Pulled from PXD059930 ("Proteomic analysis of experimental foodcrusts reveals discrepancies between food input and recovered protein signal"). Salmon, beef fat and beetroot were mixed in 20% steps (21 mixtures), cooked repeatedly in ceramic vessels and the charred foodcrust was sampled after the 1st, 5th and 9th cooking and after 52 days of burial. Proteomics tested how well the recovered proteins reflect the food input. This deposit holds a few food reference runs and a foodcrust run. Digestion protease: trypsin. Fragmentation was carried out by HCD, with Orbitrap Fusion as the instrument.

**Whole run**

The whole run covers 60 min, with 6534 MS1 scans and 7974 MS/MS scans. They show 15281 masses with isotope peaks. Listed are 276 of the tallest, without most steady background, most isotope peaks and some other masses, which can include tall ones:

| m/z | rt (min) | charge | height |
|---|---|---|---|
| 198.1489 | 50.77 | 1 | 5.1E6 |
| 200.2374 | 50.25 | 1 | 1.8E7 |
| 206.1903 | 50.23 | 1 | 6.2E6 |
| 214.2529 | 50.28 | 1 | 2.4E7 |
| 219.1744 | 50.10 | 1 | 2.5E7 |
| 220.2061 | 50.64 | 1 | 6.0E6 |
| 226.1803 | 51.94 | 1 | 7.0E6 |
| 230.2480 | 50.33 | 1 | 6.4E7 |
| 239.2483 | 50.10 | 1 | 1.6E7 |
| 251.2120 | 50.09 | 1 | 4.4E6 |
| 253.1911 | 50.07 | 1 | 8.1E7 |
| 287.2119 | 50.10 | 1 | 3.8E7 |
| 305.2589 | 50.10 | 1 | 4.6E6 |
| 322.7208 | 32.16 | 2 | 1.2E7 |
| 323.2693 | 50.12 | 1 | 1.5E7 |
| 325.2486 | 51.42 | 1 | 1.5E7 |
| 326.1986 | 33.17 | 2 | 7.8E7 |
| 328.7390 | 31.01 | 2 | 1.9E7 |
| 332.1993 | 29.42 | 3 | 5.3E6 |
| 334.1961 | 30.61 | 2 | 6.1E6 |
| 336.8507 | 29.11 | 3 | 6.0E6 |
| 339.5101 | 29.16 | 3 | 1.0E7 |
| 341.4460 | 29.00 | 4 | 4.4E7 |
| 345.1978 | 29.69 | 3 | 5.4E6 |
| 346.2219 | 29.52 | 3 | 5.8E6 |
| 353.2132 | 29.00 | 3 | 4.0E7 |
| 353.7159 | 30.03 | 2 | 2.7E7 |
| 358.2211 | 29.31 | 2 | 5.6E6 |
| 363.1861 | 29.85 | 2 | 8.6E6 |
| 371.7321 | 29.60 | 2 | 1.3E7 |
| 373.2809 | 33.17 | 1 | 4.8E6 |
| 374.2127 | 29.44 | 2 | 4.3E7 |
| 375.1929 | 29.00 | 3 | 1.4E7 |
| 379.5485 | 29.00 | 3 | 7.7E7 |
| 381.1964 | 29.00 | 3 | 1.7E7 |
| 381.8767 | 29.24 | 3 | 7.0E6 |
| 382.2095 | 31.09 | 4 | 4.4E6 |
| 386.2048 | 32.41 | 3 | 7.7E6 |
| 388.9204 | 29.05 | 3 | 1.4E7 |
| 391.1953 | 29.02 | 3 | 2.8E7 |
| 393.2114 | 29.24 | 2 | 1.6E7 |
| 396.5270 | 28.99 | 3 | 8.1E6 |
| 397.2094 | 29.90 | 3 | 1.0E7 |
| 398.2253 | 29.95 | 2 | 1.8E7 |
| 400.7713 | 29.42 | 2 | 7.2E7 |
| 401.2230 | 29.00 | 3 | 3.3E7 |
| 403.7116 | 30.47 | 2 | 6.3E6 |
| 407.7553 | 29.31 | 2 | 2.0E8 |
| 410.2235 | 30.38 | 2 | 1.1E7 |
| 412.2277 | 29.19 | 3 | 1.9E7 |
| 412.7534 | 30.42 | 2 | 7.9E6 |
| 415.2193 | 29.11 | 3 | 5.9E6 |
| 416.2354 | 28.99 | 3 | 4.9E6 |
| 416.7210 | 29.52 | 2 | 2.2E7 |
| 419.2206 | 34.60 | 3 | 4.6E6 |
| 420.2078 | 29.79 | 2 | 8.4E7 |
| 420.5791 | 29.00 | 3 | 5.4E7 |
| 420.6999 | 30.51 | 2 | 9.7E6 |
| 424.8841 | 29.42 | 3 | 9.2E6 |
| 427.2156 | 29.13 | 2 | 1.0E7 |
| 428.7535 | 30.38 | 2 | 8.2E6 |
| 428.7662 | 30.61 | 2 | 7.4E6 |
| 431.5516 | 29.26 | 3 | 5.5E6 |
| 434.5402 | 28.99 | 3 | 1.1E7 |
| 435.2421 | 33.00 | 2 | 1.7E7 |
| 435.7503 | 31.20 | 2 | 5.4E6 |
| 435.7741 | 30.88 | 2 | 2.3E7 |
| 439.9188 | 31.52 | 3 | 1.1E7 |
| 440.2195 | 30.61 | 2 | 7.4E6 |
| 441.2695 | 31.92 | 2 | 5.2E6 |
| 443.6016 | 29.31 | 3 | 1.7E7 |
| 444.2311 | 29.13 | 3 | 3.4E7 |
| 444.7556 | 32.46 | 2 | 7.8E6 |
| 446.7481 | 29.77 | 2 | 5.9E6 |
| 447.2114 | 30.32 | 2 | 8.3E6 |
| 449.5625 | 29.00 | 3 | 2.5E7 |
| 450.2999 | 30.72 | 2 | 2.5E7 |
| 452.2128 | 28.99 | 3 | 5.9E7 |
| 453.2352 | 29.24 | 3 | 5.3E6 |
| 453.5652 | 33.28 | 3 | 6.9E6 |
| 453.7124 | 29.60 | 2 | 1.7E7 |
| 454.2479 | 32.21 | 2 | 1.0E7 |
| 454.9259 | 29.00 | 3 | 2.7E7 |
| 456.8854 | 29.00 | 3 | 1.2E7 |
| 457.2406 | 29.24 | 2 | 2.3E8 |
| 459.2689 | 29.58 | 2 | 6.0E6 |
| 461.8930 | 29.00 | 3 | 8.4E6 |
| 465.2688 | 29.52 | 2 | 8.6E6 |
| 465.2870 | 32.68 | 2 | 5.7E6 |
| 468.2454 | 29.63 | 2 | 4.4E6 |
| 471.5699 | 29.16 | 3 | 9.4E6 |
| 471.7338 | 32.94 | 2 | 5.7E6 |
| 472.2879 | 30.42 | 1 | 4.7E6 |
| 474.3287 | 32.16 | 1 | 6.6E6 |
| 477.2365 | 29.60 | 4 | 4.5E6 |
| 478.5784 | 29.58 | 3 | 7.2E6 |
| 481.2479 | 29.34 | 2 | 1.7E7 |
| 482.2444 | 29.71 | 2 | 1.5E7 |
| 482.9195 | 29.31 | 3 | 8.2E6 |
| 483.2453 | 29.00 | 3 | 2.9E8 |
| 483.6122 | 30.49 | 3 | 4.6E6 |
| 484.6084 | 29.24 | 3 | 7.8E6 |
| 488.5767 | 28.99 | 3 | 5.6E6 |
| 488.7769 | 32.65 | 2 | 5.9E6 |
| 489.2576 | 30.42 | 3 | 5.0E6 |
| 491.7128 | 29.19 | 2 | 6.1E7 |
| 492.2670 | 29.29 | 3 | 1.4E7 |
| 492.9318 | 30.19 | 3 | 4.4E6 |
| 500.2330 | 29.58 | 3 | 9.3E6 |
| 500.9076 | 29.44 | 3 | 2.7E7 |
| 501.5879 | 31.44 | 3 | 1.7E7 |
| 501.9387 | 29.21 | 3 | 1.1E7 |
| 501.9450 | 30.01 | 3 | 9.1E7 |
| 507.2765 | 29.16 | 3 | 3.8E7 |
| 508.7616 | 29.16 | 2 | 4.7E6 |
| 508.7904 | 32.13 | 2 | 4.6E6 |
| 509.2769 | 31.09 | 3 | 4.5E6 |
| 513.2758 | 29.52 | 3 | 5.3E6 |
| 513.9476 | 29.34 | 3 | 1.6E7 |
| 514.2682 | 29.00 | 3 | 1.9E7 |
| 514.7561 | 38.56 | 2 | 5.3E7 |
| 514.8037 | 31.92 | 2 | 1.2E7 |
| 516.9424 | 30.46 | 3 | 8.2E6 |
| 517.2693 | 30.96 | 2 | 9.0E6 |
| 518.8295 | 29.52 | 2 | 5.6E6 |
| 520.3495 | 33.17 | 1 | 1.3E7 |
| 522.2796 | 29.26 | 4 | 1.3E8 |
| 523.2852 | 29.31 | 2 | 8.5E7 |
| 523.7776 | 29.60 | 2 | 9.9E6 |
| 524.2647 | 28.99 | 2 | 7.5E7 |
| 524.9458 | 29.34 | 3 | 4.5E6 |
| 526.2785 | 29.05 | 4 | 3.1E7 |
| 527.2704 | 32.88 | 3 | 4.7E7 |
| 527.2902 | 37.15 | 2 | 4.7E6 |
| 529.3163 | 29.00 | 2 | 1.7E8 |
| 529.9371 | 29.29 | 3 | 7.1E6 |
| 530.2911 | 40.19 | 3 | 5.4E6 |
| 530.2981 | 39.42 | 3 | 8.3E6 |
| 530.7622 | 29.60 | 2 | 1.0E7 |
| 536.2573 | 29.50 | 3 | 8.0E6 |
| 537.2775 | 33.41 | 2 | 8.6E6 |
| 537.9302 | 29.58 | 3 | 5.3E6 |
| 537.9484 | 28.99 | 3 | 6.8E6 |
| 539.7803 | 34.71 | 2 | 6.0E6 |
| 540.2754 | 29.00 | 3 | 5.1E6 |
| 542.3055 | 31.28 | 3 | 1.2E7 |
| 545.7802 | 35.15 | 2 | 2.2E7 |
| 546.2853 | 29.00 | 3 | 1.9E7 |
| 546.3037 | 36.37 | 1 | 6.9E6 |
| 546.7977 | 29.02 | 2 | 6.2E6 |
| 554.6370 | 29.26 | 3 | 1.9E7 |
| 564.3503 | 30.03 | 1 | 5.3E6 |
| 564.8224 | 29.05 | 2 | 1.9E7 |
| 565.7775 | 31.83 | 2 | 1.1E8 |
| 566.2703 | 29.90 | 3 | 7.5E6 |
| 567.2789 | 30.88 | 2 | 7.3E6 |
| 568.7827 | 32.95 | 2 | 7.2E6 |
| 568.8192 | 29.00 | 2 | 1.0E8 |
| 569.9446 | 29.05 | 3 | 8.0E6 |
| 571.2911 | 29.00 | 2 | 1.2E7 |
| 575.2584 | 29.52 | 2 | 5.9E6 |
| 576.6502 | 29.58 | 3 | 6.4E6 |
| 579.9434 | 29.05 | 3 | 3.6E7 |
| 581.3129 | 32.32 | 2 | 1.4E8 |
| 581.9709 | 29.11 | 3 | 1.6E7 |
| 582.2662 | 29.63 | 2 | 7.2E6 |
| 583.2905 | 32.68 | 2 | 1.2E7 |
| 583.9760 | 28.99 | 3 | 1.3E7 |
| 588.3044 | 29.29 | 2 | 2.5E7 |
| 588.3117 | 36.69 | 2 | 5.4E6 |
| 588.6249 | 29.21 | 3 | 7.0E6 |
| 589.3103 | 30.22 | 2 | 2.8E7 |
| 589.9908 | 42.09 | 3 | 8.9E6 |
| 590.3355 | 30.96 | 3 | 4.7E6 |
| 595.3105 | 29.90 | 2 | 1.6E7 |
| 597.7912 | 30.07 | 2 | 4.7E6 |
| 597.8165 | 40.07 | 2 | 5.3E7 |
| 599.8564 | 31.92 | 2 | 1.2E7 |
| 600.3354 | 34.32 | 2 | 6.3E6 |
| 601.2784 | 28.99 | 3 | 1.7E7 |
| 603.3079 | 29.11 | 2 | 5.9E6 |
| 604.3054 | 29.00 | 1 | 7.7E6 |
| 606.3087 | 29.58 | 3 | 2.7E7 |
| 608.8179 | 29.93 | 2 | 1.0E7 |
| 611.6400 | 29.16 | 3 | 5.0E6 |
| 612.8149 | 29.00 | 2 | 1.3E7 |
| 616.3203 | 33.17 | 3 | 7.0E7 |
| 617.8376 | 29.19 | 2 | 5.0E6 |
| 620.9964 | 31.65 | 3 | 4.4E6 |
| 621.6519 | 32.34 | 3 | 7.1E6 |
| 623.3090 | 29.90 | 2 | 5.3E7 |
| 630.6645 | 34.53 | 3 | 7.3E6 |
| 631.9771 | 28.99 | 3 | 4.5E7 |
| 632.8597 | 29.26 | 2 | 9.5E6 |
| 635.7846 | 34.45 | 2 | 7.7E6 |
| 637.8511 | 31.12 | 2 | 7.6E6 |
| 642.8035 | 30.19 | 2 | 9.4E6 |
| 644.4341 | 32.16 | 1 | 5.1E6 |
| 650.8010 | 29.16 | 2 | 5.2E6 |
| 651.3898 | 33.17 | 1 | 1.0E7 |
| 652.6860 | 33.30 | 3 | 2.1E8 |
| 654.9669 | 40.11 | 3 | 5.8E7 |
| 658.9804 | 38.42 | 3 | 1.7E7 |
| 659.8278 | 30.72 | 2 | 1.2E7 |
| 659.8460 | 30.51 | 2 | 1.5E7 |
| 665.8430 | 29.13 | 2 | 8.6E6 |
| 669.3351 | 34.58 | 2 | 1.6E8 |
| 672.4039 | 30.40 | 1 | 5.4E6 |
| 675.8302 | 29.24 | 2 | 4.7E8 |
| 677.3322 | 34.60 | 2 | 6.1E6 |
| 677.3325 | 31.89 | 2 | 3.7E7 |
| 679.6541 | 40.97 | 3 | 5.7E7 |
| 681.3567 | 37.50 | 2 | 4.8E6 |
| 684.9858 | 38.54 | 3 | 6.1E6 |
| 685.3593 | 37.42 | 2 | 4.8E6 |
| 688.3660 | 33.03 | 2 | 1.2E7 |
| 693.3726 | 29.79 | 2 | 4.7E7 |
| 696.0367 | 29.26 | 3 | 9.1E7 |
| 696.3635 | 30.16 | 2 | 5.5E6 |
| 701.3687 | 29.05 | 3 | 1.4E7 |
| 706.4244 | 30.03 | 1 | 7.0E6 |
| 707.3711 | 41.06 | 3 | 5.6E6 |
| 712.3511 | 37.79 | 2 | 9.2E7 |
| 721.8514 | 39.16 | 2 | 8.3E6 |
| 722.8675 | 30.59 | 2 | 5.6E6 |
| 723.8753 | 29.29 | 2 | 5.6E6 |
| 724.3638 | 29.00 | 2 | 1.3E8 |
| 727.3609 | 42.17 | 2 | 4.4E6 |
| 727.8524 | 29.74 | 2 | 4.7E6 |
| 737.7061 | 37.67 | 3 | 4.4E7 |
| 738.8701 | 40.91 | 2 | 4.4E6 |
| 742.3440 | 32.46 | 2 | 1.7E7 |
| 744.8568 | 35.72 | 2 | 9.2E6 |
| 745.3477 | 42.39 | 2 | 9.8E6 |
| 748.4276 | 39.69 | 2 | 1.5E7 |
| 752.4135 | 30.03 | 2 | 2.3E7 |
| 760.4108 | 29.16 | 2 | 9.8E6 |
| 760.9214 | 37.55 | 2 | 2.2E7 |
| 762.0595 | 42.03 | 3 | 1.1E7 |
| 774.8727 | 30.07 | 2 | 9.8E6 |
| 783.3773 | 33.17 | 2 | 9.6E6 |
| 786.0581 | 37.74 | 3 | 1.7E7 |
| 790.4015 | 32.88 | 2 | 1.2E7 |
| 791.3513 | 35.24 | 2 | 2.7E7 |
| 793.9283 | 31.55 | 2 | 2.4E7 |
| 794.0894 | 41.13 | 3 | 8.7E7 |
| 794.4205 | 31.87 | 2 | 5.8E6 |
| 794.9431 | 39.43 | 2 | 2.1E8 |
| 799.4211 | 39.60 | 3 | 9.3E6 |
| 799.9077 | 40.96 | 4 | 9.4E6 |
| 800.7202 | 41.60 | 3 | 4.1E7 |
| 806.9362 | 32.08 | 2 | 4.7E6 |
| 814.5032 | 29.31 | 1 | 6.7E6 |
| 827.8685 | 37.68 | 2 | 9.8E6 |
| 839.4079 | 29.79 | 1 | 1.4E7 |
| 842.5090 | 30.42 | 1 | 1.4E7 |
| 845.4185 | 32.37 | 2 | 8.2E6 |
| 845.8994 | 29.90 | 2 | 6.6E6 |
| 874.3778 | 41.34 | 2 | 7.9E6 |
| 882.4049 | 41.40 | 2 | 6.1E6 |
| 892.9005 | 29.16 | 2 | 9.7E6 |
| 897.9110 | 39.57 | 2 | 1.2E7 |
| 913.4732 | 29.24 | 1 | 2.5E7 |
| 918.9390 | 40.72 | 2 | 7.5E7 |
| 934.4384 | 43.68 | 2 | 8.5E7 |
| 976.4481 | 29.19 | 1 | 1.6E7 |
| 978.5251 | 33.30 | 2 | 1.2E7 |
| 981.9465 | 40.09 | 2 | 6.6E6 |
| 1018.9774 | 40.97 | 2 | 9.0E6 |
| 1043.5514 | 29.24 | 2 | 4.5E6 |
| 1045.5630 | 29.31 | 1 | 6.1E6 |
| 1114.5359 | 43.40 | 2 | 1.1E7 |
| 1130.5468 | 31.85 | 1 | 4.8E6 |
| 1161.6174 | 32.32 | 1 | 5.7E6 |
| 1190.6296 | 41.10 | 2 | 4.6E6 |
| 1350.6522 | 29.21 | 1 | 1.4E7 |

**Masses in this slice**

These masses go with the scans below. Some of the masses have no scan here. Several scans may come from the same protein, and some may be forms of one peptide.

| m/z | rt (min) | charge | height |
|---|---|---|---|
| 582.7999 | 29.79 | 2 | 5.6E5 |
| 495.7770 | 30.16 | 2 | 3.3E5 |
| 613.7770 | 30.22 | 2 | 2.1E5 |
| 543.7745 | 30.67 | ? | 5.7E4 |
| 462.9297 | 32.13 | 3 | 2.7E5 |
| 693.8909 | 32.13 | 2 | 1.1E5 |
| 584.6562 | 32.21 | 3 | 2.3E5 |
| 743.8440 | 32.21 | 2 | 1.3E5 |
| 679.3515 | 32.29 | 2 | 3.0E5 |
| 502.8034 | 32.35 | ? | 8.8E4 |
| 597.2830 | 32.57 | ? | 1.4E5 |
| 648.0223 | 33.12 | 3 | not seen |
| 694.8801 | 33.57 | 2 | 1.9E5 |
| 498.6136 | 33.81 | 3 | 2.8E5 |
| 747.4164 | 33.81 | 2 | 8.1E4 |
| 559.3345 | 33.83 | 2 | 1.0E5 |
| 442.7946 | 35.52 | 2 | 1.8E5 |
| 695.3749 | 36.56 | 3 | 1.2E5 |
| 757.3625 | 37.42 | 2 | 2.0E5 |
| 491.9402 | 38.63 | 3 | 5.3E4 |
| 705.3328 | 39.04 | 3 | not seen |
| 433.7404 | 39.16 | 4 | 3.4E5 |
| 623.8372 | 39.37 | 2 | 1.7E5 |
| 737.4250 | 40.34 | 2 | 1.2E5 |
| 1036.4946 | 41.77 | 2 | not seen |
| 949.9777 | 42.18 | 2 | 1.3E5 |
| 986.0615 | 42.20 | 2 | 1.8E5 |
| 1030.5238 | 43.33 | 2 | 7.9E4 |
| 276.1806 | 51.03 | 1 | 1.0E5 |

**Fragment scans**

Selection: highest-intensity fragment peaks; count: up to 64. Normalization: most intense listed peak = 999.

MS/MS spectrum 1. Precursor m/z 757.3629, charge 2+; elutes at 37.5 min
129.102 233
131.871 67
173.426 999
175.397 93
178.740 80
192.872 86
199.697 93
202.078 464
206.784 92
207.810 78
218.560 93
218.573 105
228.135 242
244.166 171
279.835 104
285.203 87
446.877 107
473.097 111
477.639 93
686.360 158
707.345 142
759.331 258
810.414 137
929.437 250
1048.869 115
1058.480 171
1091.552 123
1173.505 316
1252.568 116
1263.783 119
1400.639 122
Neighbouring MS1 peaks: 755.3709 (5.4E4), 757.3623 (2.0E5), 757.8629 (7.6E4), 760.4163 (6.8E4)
First choice: LGGLDEGIEYEYR, 0.99
Protein: a variant or close relative of Titin isoform X1 (ttn.2, A0A1S3PNJ9, Salmo salar)
Marked peaks:
  228.135 b3
  759.331 y5
  929.437 y7
  1058.480 y8
  1173.505 y9
  1400.639 y12

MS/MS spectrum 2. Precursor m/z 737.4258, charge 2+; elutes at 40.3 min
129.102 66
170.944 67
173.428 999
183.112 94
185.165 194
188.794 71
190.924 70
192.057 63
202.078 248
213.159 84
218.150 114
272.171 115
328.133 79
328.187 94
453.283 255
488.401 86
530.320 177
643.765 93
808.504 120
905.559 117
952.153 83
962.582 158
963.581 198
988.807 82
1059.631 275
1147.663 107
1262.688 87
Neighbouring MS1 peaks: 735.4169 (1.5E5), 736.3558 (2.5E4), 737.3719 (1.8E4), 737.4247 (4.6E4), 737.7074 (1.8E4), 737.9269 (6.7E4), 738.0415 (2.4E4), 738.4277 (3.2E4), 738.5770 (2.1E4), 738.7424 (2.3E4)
First choice: VLDSPGPPVNLIPR, 0.99
Protein: a variant or close relative of Titin isoform X1 (ttn.2, A0A1S3PNJ9, Salmo salar)
Marked peaks:
  185.165 a2
  213.159 b2
  272.171 y2
  328.187 b3
  453.283 y8²⁺
  530.320 y10²⁺
  808.504 y7
  905.559 y8
  962.582 y9
  1059.631 y10

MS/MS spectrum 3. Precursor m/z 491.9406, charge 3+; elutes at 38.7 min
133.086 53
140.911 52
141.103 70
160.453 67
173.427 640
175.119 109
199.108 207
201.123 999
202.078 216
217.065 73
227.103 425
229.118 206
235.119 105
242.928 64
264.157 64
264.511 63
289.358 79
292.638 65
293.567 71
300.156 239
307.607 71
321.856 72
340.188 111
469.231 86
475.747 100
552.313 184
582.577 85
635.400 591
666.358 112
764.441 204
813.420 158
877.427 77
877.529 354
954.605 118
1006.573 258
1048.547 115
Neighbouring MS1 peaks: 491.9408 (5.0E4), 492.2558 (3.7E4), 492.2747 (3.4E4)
First choice: DIAAPELEPLHLR, 0.99
Protein: Titin isoform X1 (ttn.2, A0A1S3PNJ9, Salmo salar)
Marked peaks:
  175.119 y1
  199.108 internal PE-CO
  201.123 a2
  227.103 internal PE
  229.118 b2
  300.156 b3
  340.188 internal PEL
  469.231 internal PELE
  552.313 y9²⁺
  635.400 y5
  764.441 y6
  877.529 y7
  1006.573 y8

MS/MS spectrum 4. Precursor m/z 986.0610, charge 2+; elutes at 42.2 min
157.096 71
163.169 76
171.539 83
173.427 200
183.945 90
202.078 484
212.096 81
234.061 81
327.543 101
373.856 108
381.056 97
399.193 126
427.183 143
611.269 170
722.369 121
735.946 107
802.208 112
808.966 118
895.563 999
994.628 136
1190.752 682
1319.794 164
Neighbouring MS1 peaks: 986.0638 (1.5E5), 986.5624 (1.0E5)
First choice: AVPSPAEEPVVPPTLVAGLK, 0.90
Protein: Titin isoform X1 (ttn.2, A0A1S3PNJ9, Salmo salar)
Marked peaks:
  427.183 internal PAEE
  611.269 internal PSPAEE
  808.966 y16²⁺
  895.563 y9
  994.628 y10
  1190.752 y12
  1319.794 y13

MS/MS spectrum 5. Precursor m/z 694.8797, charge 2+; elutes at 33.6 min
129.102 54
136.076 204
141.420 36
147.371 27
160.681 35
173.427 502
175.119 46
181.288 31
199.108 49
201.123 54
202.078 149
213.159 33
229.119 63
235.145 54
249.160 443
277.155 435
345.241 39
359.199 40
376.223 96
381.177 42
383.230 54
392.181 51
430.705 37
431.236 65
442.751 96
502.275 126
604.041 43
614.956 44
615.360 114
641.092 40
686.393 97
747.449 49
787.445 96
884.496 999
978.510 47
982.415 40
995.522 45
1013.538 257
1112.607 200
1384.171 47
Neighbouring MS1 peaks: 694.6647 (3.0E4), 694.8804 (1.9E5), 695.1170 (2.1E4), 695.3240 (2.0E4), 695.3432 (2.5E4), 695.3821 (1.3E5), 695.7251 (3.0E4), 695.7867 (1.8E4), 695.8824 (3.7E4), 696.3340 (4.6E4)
First choice: LYVEPTAIAGAQR, 0.99
Protein: Titin isoform X1 (ttn.2, A0A1S3PNJ9, Salmo salar)
Marked peaks:
  136.076 imm(Y)
  175.119 y1
  199.108 internal PT
  201.123 internal VE-CO
  229.119 internal VE
  249.160 a2
  277.155 b2
  376.223 b3
  383.230 internal PTAI
  392.181 internal YVE
  431.236 y4
  442.751 y9²⁺
  502.275 y5
  615.360 y6
  686.393 y7
  787.445 y8
  884.496 y9
  995.522 y10-H2O
  1013.538 y10
  1112.607 y11

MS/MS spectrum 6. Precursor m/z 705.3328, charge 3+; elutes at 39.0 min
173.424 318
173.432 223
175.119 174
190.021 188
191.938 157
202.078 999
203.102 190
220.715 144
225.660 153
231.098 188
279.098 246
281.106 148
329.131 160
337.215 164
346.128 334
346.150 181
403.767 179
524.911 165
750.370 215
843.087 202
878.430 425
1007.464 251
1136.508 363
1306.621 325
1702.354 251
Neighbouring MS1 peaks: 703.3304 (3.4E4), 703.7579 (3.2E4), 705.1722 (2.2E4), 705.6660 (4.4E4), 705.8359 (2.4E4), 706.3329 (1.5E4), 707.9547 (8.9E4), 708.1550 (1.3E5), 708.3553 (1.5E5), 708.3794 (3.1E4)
First choice: TEDYVVTGLEEGAQYHFR, 0.90
Protein: a variant or close relative of Titin isoform X1 (ttn.2, A0A1S3PNJ9, Salmo salar)
Marked peaks:
  175.119 y1
  203.102 a2
  231.098 b2
  346.128 b3
  750.370 y5
  878.430 y7
  1007.464 y8
  1136.508 y9
  1306.621 y11

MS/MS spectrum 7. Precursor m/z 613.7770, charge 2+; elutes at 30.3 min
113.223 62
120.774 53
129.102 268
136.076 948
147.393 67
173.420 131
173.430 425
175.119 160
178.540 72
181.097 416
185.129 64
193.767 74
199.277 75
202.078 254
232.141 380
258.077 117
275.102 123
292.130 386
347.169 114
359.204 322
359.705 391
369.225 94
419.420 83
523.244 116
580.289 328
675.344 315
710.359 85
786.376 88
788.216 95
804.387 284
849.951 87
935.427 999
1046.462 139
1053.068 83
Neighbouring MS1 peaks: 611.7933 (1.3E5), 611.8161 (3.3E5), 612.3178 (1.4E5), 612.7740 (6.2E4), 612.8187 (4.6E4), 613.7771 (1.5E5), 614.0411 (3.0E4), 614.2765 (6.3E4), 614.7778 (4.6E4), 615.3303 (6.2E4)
First choice: YQMESLQDGR, 0.99
Protein: a variant or close relative of Titin isoform X1 (ttn.2, A0A1S3PNJ9, Salmo salar)
Marked peaks:
  136.076 imm(Y)
  175.119 y1
  232.141 y2
  275.102 b2-NH3
  292.130 b2
  347.169 y3
  523.244 y9-H2O²⁺
  675.344 y6
  786.376 y7-H2O
  804.387 y7
  935.427 y8
  1046.462 y9-NH3

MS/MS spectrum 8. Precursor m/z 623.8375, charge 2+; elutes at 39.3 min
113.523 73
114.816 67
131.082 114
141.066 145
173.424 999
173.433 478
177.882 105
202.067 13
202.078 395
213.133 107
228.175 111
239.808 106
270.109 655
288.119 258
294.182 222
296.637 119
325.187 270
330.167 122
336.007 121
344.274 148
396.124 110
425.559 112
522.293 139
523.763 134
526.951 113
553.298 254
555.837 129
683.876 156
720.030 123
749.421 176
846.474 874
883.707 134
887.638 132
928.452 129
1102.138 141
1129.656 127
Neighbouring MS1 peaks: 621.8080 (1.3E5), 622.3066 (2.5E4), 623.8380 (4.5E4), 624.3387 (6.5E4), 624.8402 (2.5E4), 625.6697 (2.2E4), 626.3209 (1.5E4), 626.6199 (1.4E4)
First choice: ASELPGAVIDFK, 0.90
Protein: a variant or close relative of Titin isoform X1 (ttn.2, A0A1S3PNJ9, Salmo salar)
Marked peaks:
  131.082 a2
  141.066 b2-H2O
  270.109 b3-H2O
  288.119 b3
  294.182 y2
  325.187 internal PGAV
  330.167 internal SEL
  522.293 y4
  553.298 internal PGAVID
  749.421 y7
  846.474 y8

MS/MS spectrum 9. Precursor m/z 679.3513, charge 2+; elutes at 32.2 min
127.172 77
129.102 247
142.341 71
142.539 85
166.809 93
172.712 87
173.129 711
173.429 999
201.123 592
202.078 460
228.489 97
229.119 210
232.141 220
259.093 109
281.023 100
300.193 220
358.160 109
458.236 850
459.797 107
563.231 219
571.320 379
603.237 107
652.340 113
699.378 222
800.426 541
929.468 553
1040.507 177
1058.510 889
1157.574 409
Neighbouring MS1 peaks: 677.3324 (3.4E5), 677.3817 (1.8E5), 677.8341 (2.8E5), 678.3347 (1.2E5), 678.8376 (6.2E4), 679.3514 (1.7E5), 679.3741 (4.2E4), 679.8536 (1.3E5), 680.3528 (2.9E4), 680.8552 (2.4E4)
First choice: SLVEETQLPEGR, 0.99
Protein: Titin isoform X1 (ttn.2, A0A1S3PNJ9, Salmo salar)
Marked peaks:
  173.129 a2
  201.123 b2
  229.119 internal VE
  232.141 y2
  259.093 internal EE
  300.193 b3
  358.160 internal VEE
  458.236 y4
  571.320 y5
  699.378 y6
  800.426 y7
  929.468 y8
  1040.507 y9-H2O
  1058.510 y9
  1157.574 y10

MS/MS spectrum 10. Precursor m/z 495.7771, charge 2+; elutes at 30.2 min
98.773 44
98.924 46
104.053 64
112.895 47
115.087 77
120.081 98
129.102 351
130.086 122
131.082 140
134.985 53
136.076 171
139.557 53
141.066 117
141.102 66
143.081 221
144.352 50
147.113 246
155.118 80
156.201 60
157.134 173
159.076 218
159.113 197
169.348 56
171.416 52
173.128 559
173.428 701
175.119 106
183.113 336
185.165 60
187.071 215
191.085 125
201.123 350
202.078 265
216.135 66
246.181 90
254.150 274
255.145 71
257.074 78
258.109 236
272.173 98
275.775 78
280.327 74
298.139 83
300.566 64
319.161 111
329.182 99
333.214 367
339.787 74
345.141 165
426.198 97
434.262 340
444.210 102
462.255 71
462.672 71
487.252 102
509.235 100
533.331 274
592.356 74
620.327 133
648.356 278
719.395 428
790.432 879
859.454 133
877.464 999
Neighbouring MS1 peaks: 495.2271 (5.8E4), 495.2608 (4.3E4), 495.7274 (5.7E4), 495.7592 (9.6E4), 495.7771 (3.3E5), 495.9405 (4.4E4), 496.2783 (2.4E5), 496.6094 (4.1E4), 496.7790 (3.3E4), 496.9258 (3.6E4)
First choice: ISAADVTSVK, 0.99
Protein: Titin isoform X1 (ttn.2, A0A1S3PNJ9, Salmo salar)
Marked peaks:
  115.087 internal AA-CO
  129.102 y1-H2O
  130.086 y1-NH3
  131.082 internal SA-CO
  141.066 internal SA-H2O
  143.081 internal AA
  147.113 y1
  159.076 internal SA
  173.128 a2
  183.113 b2-H2O
  187.071 internal AD
  201.123 b2
  246.181 y2
  254.150 b3-H2O
  258.109 internal AAD
  333.214 y3
  345.141 internal SAAD
  434.262 y4
  533.331 y5
  648.356 y6
  719.395 y7
  790.432 y8
  859.454 y9-H2O
  877.464 y9

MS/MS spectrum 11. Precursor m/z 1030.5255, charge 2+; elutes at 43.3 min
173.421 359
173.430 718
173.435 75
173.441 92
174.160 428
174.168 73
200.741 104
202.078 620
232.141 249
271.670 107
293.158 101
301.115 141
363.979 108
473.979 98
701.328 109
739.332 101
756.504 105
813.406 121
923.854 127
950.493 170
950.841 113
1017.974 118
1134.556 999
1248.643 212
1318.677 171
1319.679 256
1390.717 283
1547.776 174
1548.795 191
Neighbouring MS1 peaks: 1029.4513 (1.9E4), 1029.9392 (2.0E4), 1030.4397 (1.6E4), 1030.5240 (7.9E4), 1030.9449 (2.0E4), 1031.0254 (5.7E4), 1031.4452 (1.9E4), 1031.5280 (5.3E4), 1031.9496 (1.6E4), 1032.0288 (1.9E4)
First choice: DGQVLSAAALPGAQISFSDGR, 0.90
Protein: Titin isoform X1 (ttn.2, A0A1S3PNJ9, Salmo salar)
Marked peaks:
  232.141 y2
  301.115 b3
  813.406 b9
  1134.556 y11
  1318.677 y13
  1319.679 y13 iso1
  1547.776 y16

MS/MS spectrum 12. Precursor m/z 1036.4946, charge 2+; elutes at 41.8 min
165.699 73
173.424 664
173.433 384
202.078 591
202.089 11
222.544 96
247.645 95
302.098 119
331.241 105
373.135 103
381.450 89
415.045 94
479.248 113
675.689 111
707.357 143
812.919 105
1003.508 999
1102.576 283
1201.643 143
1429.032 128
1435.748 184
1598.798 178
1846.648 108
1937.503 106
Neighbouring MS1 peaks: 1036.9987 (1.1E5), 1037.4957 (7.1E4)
First choice: DDAATYSFVVPAQDISTSGK, 0.90
Protein: Titin isoform X1 (ttn.2, A0A1S3PNJ9, Salmo salar)
Marked peaks:
  302.098 b3
  373.135 b4
  479.248 y5
  707.357 y7
  1003.508 y10
  1102.576 y11
  1201.643 y12
  1435.748 y14
  1598.798 y15

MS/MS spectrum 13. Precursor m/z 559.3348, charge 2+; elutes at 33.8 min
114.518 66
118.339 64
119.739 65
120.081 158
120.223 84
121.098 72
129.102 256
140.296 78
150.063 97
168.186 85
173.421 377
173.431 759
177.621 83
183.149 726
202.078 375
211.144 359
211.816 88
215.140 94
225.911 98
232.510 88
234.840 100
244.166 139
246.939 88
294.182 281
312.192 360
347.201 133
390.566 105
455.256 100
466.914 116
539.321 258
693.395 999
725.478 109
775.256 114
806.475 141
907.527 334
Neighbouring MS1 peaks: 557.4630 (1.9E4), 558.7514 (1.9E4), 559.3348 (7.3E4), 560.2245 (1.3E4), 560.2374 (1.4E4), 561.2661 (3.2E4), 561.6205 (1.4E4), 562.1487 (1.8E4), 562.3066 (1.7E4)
First choice: PITLPGPPTPK, 0.99
Protein: a variant or close relative of Titin isoform X1 (ttn.2, A0A1S3PNJ9, Salmo salar)
Marked peaks:
  129.102 y1-H2O
  183.149 a2
  211.144 b2
  215.140 internal IT
  244.166 y2
  294.182 b3-H2O
  312.192 b3
  347.201 y7²⁺
  539.321 y5
  693.395 y7
  806.475 y8
  907.527 y9

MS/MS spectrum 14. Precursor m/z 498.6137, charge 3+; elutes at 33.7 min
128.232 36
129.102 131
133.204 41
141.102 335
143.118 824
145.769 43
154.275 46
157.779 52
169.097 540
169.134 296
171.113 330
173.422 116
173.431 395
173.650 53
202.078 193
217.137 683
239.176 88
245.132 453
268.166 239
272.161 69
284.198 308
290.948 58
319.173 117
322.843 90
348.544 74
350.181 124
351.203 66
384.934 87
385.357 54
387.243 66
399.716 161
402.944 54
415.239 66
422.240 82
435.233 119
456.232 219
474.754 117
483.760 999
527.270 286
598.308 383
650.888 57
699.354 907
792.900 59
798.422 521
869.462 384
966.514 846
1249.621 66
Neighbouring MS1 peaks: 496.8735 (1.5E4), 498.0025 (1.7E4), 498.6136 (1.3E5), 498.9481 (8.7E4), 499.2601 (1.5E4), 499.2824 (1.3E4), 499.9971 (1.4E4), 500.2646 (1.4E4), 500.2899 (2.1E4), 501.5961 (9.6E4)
First choice: AVLMIPAVTAAHSGR, 0.99
Protein: Titin isoform X1 (ttn.2, A0A1S3PNJ9, Salmo salar)
Marked peaks:
  141.102 internal PA-CO
  143.118 a2
  169.097 internal PA
  171.113 b2
  217.137 internal LM-CO
  245.132 internal LM
  268.166 internal PAV
  272.161 internal AVT
  284.198 b3
  319.173 y3
  350.181 y7²⁺
  387.243 a4
  399.716 y8²⁺
  415.239 b4
  435.233 y9²⁺
  456.232 y4
  474.754 y10-H2O²⁺
  483.760 y10²⁺
  527.270 y5
  598.308 y6
  699.354 y7
  798.422 y8
  869.462 y9
  966.514 y10

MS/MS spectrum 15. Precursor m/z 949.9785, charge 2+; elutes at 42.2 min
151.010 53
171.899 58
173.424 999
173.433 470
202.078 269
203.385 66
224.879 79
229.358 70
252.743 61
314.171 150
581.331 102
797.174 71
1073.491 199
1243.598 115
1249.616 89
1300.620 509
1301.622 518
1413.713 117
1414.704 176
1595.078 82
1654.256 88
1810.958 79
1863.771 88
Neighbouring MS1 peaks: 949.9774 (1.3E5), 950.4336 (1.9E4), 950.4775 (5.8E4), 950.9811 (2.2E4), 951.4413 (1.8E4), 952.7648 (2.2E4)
First choice: ALEATIGGLTTGEEYAFR, 0.90
Protein: a variant or close relative of Titin isoform X1 (ttn.2, A0A1S3PNJ9, Salmo salar)
Marked peaks:
  314.171 b3
  581.331 b6-H2O
  1073.491 y9
  1243.598 y11
  1300.620 y12
  1301.622 y12 iso1
  1413.713 y13
  1414.704 y13 iso1

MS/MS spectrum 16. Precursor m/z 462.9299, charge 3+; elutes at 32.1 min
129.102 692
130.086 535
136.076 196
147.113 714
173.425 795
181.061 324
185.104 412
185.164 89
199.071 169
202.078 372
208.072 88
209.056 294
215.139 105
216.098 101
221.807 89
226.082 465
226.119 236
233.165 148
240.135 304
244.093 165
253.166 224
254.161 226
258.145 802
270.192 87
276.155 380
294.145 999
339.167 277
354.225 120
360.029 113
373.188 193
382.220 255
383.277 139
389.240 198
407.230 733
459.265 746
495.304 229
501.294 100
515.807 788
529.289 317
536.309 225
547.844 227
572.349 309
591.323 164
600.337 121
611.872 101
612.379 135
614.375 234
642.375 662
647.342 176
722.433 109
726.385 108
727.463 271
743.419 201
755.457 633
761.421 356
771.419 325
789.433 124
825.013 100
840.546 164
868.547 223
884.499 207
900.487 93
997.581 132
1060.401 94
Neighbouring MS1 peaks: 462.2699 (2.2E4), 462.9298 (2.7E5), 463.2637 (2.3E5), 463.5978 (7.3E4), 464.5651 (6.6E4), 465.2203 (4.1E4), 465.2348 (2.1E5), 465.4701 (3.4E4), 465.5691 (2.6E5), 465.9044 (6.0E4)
First choice: ENLIRPQFIEK, 0.99
Protein: Titin isoform X1 (ttn.2, A0A1S3PNJ9, Salmo salar)
Marked peaks:
  129.102 y1-H2O
  130.086 y1-NH3
  147.113 y1
  216.098 a2
  226.082 b2-H2O
  244.093 b2
  258.145 y2-H2O
  276.155 y2
  339.167 b3-H2O
  373.188 internal PQF
  382.220 internal RPQ
  383.277 internal LIR
  389.240 y3
  459.265 y7²⁺
  495.304 internal IRPQ
  515.807 y8²⁺
  529.289 internal RPQF
  536.309 y4
  572.349 y9²⁺
  647.342 y5-NH3
  761.421 y6
  900.487 y7-NH3

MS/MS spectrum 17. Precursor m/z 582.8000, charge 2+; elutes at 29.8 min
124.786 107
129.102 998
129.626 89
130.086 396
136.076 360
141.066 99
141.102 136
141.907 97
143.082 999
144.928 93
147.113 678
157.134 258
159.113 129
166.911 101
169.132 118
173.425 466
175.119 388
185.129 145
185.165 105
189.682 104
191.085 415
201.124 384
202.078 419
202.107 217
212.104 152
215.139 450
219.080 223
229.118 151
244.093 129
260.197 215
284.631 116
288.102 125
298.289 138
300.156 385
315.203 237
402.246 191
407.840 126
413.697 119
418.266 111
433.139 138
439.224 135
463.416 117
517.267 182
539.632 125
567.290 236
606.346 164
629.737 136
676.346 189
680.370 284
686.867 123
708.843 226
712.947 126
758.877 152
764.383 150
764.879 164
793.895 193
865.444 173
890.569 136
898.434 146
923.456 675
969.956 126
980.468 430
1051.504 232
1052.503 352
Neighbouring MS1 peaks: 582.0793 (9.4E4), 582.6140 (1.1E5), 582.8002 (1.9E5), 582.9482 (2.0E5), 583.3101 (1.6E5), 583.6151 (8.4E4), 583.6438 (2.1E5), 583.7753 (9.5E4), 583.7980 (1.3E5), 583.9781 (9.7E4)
First choice: IADMQTSASLK, 0.99
Protein: Titin isoform X1 (ttn.2, A0A1S3PNJ9, Salmo salar)
Marked peaks:
  129.102 y1-H2O
  130.086 y1-NH3
  147.113 y1
  157.134 a2
  185.129 b2
  260.197 y2
  300.156 b3
  418.266 y4
  606.346 y6
  865.444 y8
  980.468 y9
  1051.504 y10

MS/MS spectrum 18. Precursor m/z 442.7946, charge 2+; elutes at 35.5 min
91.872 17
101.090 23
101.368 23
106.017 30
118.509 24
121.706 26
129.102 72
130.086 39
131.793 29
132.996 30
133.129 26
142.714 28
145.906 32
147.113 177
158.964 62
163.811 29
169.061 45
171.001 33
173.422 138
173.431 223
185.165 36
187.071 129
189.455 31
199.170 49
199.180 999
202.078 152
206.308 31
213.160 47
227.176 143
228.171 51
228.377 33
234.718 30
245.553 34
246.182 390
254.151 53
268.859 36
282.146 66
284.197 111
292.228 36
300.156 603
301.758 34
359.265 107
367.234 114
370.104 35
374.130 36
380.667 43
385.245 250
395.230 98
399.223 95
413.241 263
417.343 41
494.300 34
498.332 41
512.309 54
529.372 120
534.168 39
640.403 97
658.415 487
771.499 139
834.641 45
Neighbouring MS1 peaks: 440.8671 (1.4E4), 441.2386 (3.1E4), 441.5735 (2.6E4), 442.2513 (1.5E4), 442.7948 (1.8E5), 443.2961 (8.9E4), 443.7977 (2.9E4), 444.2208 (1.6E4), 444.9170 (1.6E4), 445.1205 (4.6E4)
First choice: LIEGIIVK, 0.99
Protein: a variant or close relative of Titin isoform X1 (ttn.2, A0A1S3PNJ9, Salmo salar)
Marked peaks:
  129.102 y1-H2O
  130.086 y1-NH3
  147.113 y1
  169.061 internal EG-H2O
  185.165 internal IV-CO
  187.071 internal EG
  199.180 a2
  213.160 internal IV
  227.176 b2
  228.171 y2-H2O
  246.182 y2
  282.146 internal IEG-H2O
  284.197 internal GII
  300.156 internal IEG
  359.265 y3
  385.245 a4
  395.230 b4-H2O
  413.241 b4
  529.372 y5
  640.403 y6-H2O
  658.415 y6
  771.499 y7

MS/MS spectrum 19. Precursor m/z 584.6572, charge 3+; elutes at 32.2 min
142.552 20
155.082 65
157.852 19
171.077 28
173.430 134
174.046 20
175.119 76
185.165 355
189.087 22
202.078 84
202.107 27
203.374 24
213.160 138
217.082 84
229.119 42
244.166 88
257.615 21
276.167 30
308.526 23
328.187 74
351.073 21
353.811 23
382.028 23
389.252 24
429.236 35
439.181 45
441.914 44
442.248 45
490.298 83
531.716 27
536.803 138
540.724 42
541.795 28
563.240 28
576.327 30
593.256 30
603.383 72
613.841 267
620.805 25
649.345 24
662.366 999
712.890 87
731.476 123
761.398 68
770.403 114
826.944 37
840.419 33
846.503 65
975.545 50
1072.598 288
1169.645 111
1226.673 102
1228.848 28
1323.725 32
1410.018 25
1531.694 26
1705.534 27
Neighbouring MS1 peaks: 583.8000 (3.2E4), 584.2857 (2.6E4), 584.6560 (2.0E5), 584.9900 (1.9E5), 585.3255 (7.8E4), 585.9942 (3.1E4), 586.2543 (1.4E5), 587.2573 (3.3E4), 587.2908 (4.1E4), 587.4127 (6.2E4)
First choice: VLDTPGPPEDKITITR, 0.99
Protein: a variant or close relative of Titin isoform X1 (ttn.2, A0A1S3PNJ9, Salmo salar)
Marked peaks:
  155.082 internal PG
  175.119 y1
  185.165 a2
  189.087 internal DT-CO
  213.160 b2
  217.082 internal DT
  229.119 internal LD
  276.167 y2
  328.187 b3
  389.252 y3
  429.236 b4
  439.181 internal PPED
  490.298 y4
  536.803 y9²⁺
  576.327 y10-H2O²⁺
  593.256 internal PGPPED
  603.383 y5
  613.841 y11²⁺
  662.366 y12²⁺
  712.890 y13²⁺
  731.476 y6
  761.398 y14-H2O²⁺
  770.403 y14²⁺
  826.944 y15²⁺
  846.503 y7
  975.545 y8
  1072.598 y9
  1169.645 y10
  1226.673 y11
  1323.725 y12

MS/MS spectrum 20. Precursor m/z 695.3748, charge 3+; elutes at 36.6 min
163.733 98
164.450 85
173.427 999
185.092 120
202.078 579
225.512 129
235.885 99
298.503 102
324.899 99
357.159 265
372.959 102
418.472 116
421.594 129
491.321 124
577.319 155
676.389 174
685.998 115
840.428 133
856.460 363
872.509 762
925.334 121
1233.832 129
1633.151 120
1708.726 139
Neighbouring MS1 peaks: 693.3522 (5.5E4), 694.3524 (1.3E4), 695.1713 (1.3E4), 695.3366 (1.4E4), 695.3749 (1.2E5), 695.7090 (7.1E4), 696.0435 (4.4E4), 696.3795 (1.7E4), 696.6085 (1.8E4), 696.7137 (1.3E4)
First choice: SPFEKPGIPMQPVVTEVTK, 0.90
Protein: a variant or close relative of Titin isoform X1 (ttn.2, A0A1S3PNJ9, Salmo salar)
Marked peaks:
  185.092 b2
  357.159 internal PMQ
  577.319 y5
  676.389 y6
  856.460 b8
  872.509 y8

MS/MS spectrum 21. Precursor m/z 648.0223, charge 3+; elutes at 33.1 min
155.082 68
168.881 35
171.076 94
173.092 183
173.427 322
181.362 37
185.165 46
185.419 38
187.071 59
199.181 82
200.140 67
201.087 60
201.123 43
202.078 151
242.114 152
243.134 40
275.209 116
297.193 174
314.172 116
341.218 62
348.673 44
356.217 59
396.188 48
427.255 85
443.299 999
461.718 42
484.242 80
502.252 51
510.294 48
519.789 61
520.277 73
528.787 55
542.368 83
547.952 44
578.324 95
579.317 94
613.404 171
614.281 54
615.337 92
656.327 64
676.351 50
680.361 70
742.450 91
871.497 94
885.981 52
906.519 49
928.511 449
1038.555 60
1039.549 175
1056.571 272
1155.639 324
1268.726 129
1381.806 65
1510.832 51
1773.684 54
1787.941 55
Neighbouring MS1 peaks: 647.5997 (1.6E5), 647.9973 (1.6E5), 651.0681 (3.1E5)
First choice: ATSTAELLVQGEEAVPAKK, 0.99
Protein: Titin isoform X1 (ttn.2, A0A1S3PNJ9, Salmo salar)
Marked peaks:
  155.082 b2-H2O
  173.092 b2
  187.071 internal GE
  200.140 internal AK
  201.087 internal AE
  242.114 b3-H2O
  243.134 internal EL
  275.209 y2
  297.193 internal PAK
  314.172 internal AEL
  341.218 internal LVQ
  356.217 internal ELL
  427.255 internal AELL
  443.299 y4
  519.789 y10-H2O²⁺
  520.277 y10-NH3²⁺
  528.787 y10²⁺
  542.368 y5
  578.324 y11²⁺
  613.404 y6
  656.327 b7-H2O
  742.450 y7
  871.497 y8
  928.511 y9
  1038.555 y10-H2O
  1039.549 y10-NH3
  1056.571 y10
  1155.639 y11
  1268.726 y12
  1381.806 y13

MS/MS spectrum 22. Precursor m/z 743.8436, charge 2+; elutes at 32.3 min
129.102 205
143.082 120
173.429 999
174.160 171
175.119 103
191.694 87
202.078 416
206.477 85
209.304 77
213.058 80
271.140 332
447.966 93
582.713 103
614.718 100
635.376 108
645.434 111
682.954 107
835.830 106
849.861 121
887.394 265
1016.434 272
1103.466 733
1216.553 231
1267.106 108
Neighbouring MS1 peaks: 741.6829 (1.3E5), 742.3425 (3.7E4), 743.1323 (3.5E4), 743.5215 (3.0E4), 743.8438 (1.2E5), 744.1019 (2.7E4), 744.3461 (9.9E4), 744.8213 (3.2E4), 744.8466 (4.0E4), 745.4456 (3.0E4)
First choice: AAQLSEGSEYEFR, 0.99
Protein: a variant or close relative of Titin isoform X1 (ttn.2, A0A1S3PNJ9, Salmo salar)
Marked peaks:
  143.082 b2
  175.119 y1
  271.140 b3
  887.394 y7
  1016.434 y8
  1103.466 y9
  1216.553 y10

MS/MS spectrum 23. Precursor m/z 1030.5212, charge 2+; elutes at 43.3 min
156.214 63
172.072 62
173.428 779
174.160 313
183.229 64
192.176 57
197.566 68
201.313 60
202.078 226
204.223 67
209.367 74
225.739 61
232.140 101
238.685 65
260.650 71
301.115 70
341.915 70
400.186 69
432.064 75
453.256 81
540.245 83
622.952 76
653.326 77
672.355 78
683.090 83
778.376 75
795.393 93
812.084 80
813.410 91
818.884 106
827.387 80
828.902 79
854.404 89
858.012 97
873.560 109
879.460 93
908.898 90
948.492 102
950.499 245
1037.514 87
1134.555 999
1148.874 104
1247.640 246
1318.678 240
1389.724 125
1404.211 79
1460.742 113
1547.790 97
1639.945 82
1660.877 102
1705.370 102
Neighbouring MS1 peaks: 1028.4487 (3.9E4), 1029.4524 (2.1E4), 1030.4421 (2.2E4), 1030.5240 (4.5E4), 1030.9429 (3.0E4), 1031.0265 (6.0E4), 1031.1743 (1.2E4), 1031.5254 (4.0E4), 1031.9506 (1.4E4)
Same precursor as scan 11 and at about the same time. Recurring here: that scan's b3, b9, y2, y11, y13 and y16.
First choice: DGQVLSAAALPGAQISFSDGR, 0.99
Protein: Titin isoform X1 (ttn.2, A0A1S3PNJ9, Salmo salar)
Marked peaks:
  232.140 y2
  301.115 b3
  400.186 b4
  653.326 b7-H2O
  795.393 b9-H2O
  813.410 b9
  1037.514 y10
  1134.555 y11
  1247.640 y12
  1318.678 y13
  1389.724 y14
  1460.742 y15
  1547.790 y16
  1660.877 y17

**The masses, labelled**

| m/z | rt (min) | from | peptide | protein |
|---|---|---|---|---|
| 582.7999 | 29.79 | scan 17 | IADMQTSASLK | ttn.2 |
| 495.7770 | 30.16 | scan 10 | ISAADVTSVK | ttn.2 |
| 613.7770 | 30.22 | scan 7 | YQMESLQDGR | a variant or close relative of ttn.2 |
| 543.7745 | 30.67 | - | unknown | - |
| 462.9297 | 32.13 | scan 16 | ENLIRPQFIEK | ttn.2 |
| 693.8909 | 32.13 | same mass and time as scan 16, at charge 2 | ENLIRPQFIEK | ttn.2 |
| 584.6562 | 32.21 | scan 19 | VLDTPGPPEDKITITR | a variant or close relative of ttn.2 |
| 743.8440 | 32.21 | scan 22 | AAQLSEGSEYEFR | a variant or close relative of ttn.2 |
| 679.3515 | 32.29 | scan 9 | SLVEETQLPEGR | ttn.2 |
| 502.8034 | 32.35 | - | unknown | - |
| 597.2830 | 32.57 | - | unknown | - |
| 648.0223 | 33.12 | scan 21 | ATSTAELLVQGEEAVPAKK | ttn.2 |
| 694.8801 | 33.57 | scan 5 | LYVEPTAIAGAQR | ttn.2 |
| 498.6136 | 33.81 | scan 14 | AVLMIPAVTAAHSGR | ttn.2 |
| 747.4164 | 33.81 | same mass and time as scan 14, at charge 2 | AVLMIPAVTAAHSGR | ttn.2 |
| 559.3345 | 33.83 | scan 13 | PITLPGPPTPK | a variant or close relative of ttn.2 |
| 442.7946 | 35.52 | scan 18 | LIEGIIVK | a variant or close relative of ttn.2 |
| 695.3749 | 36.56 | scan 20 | SPFEKPGIPMQPVVTEVTK | a variant or close relative of ttn.2 |
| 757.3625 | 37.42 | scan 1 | LGGLDEGIEYEYR | a variant or close relative of ttn.2 |
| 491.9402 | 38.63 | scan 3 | DIAAPELEPLHLR | ttn.2 |
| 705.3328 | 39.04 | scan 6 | TEDYVVTGLEEGAQYHFR | a variant or close relative of ttn.2 |
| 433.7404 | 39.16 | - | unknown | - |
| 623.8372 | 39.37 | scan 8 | ASELPGAVIDFK | a variant or close relative of ttn.2 |
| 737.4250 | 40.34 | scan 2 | VLDSPGPPVNLIPR | a variant or close relative of ttn.2 |
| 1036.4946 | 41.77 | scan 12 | DDAATYSFVVPAQDISTSGK | ttn.2 |
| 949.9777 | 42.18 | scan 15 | ALEATIGGLTTGEEYAFR | a variant or close relative of ttn.2 |
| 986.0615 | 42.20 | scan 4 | AVPSPAEEPVVPPTLVAGLK | ttn.2 |
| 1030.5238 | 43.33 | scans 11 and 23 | DGQVLSAAALPGAQISFSDGR | ttn.2 |
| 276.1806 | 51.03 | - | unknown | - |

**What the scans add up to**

- Scans 1, 2, 3, 4, 5, 6, 7, 8, 9, 10, 11, 12, 13, 14, 15, 16, 17, 18, 19, 20, 21, 22 and 23: 22 peptides of Titin isoform X1 (ttn.2, A0A1S3PNJ9, Salmo salar) or of its close relatives.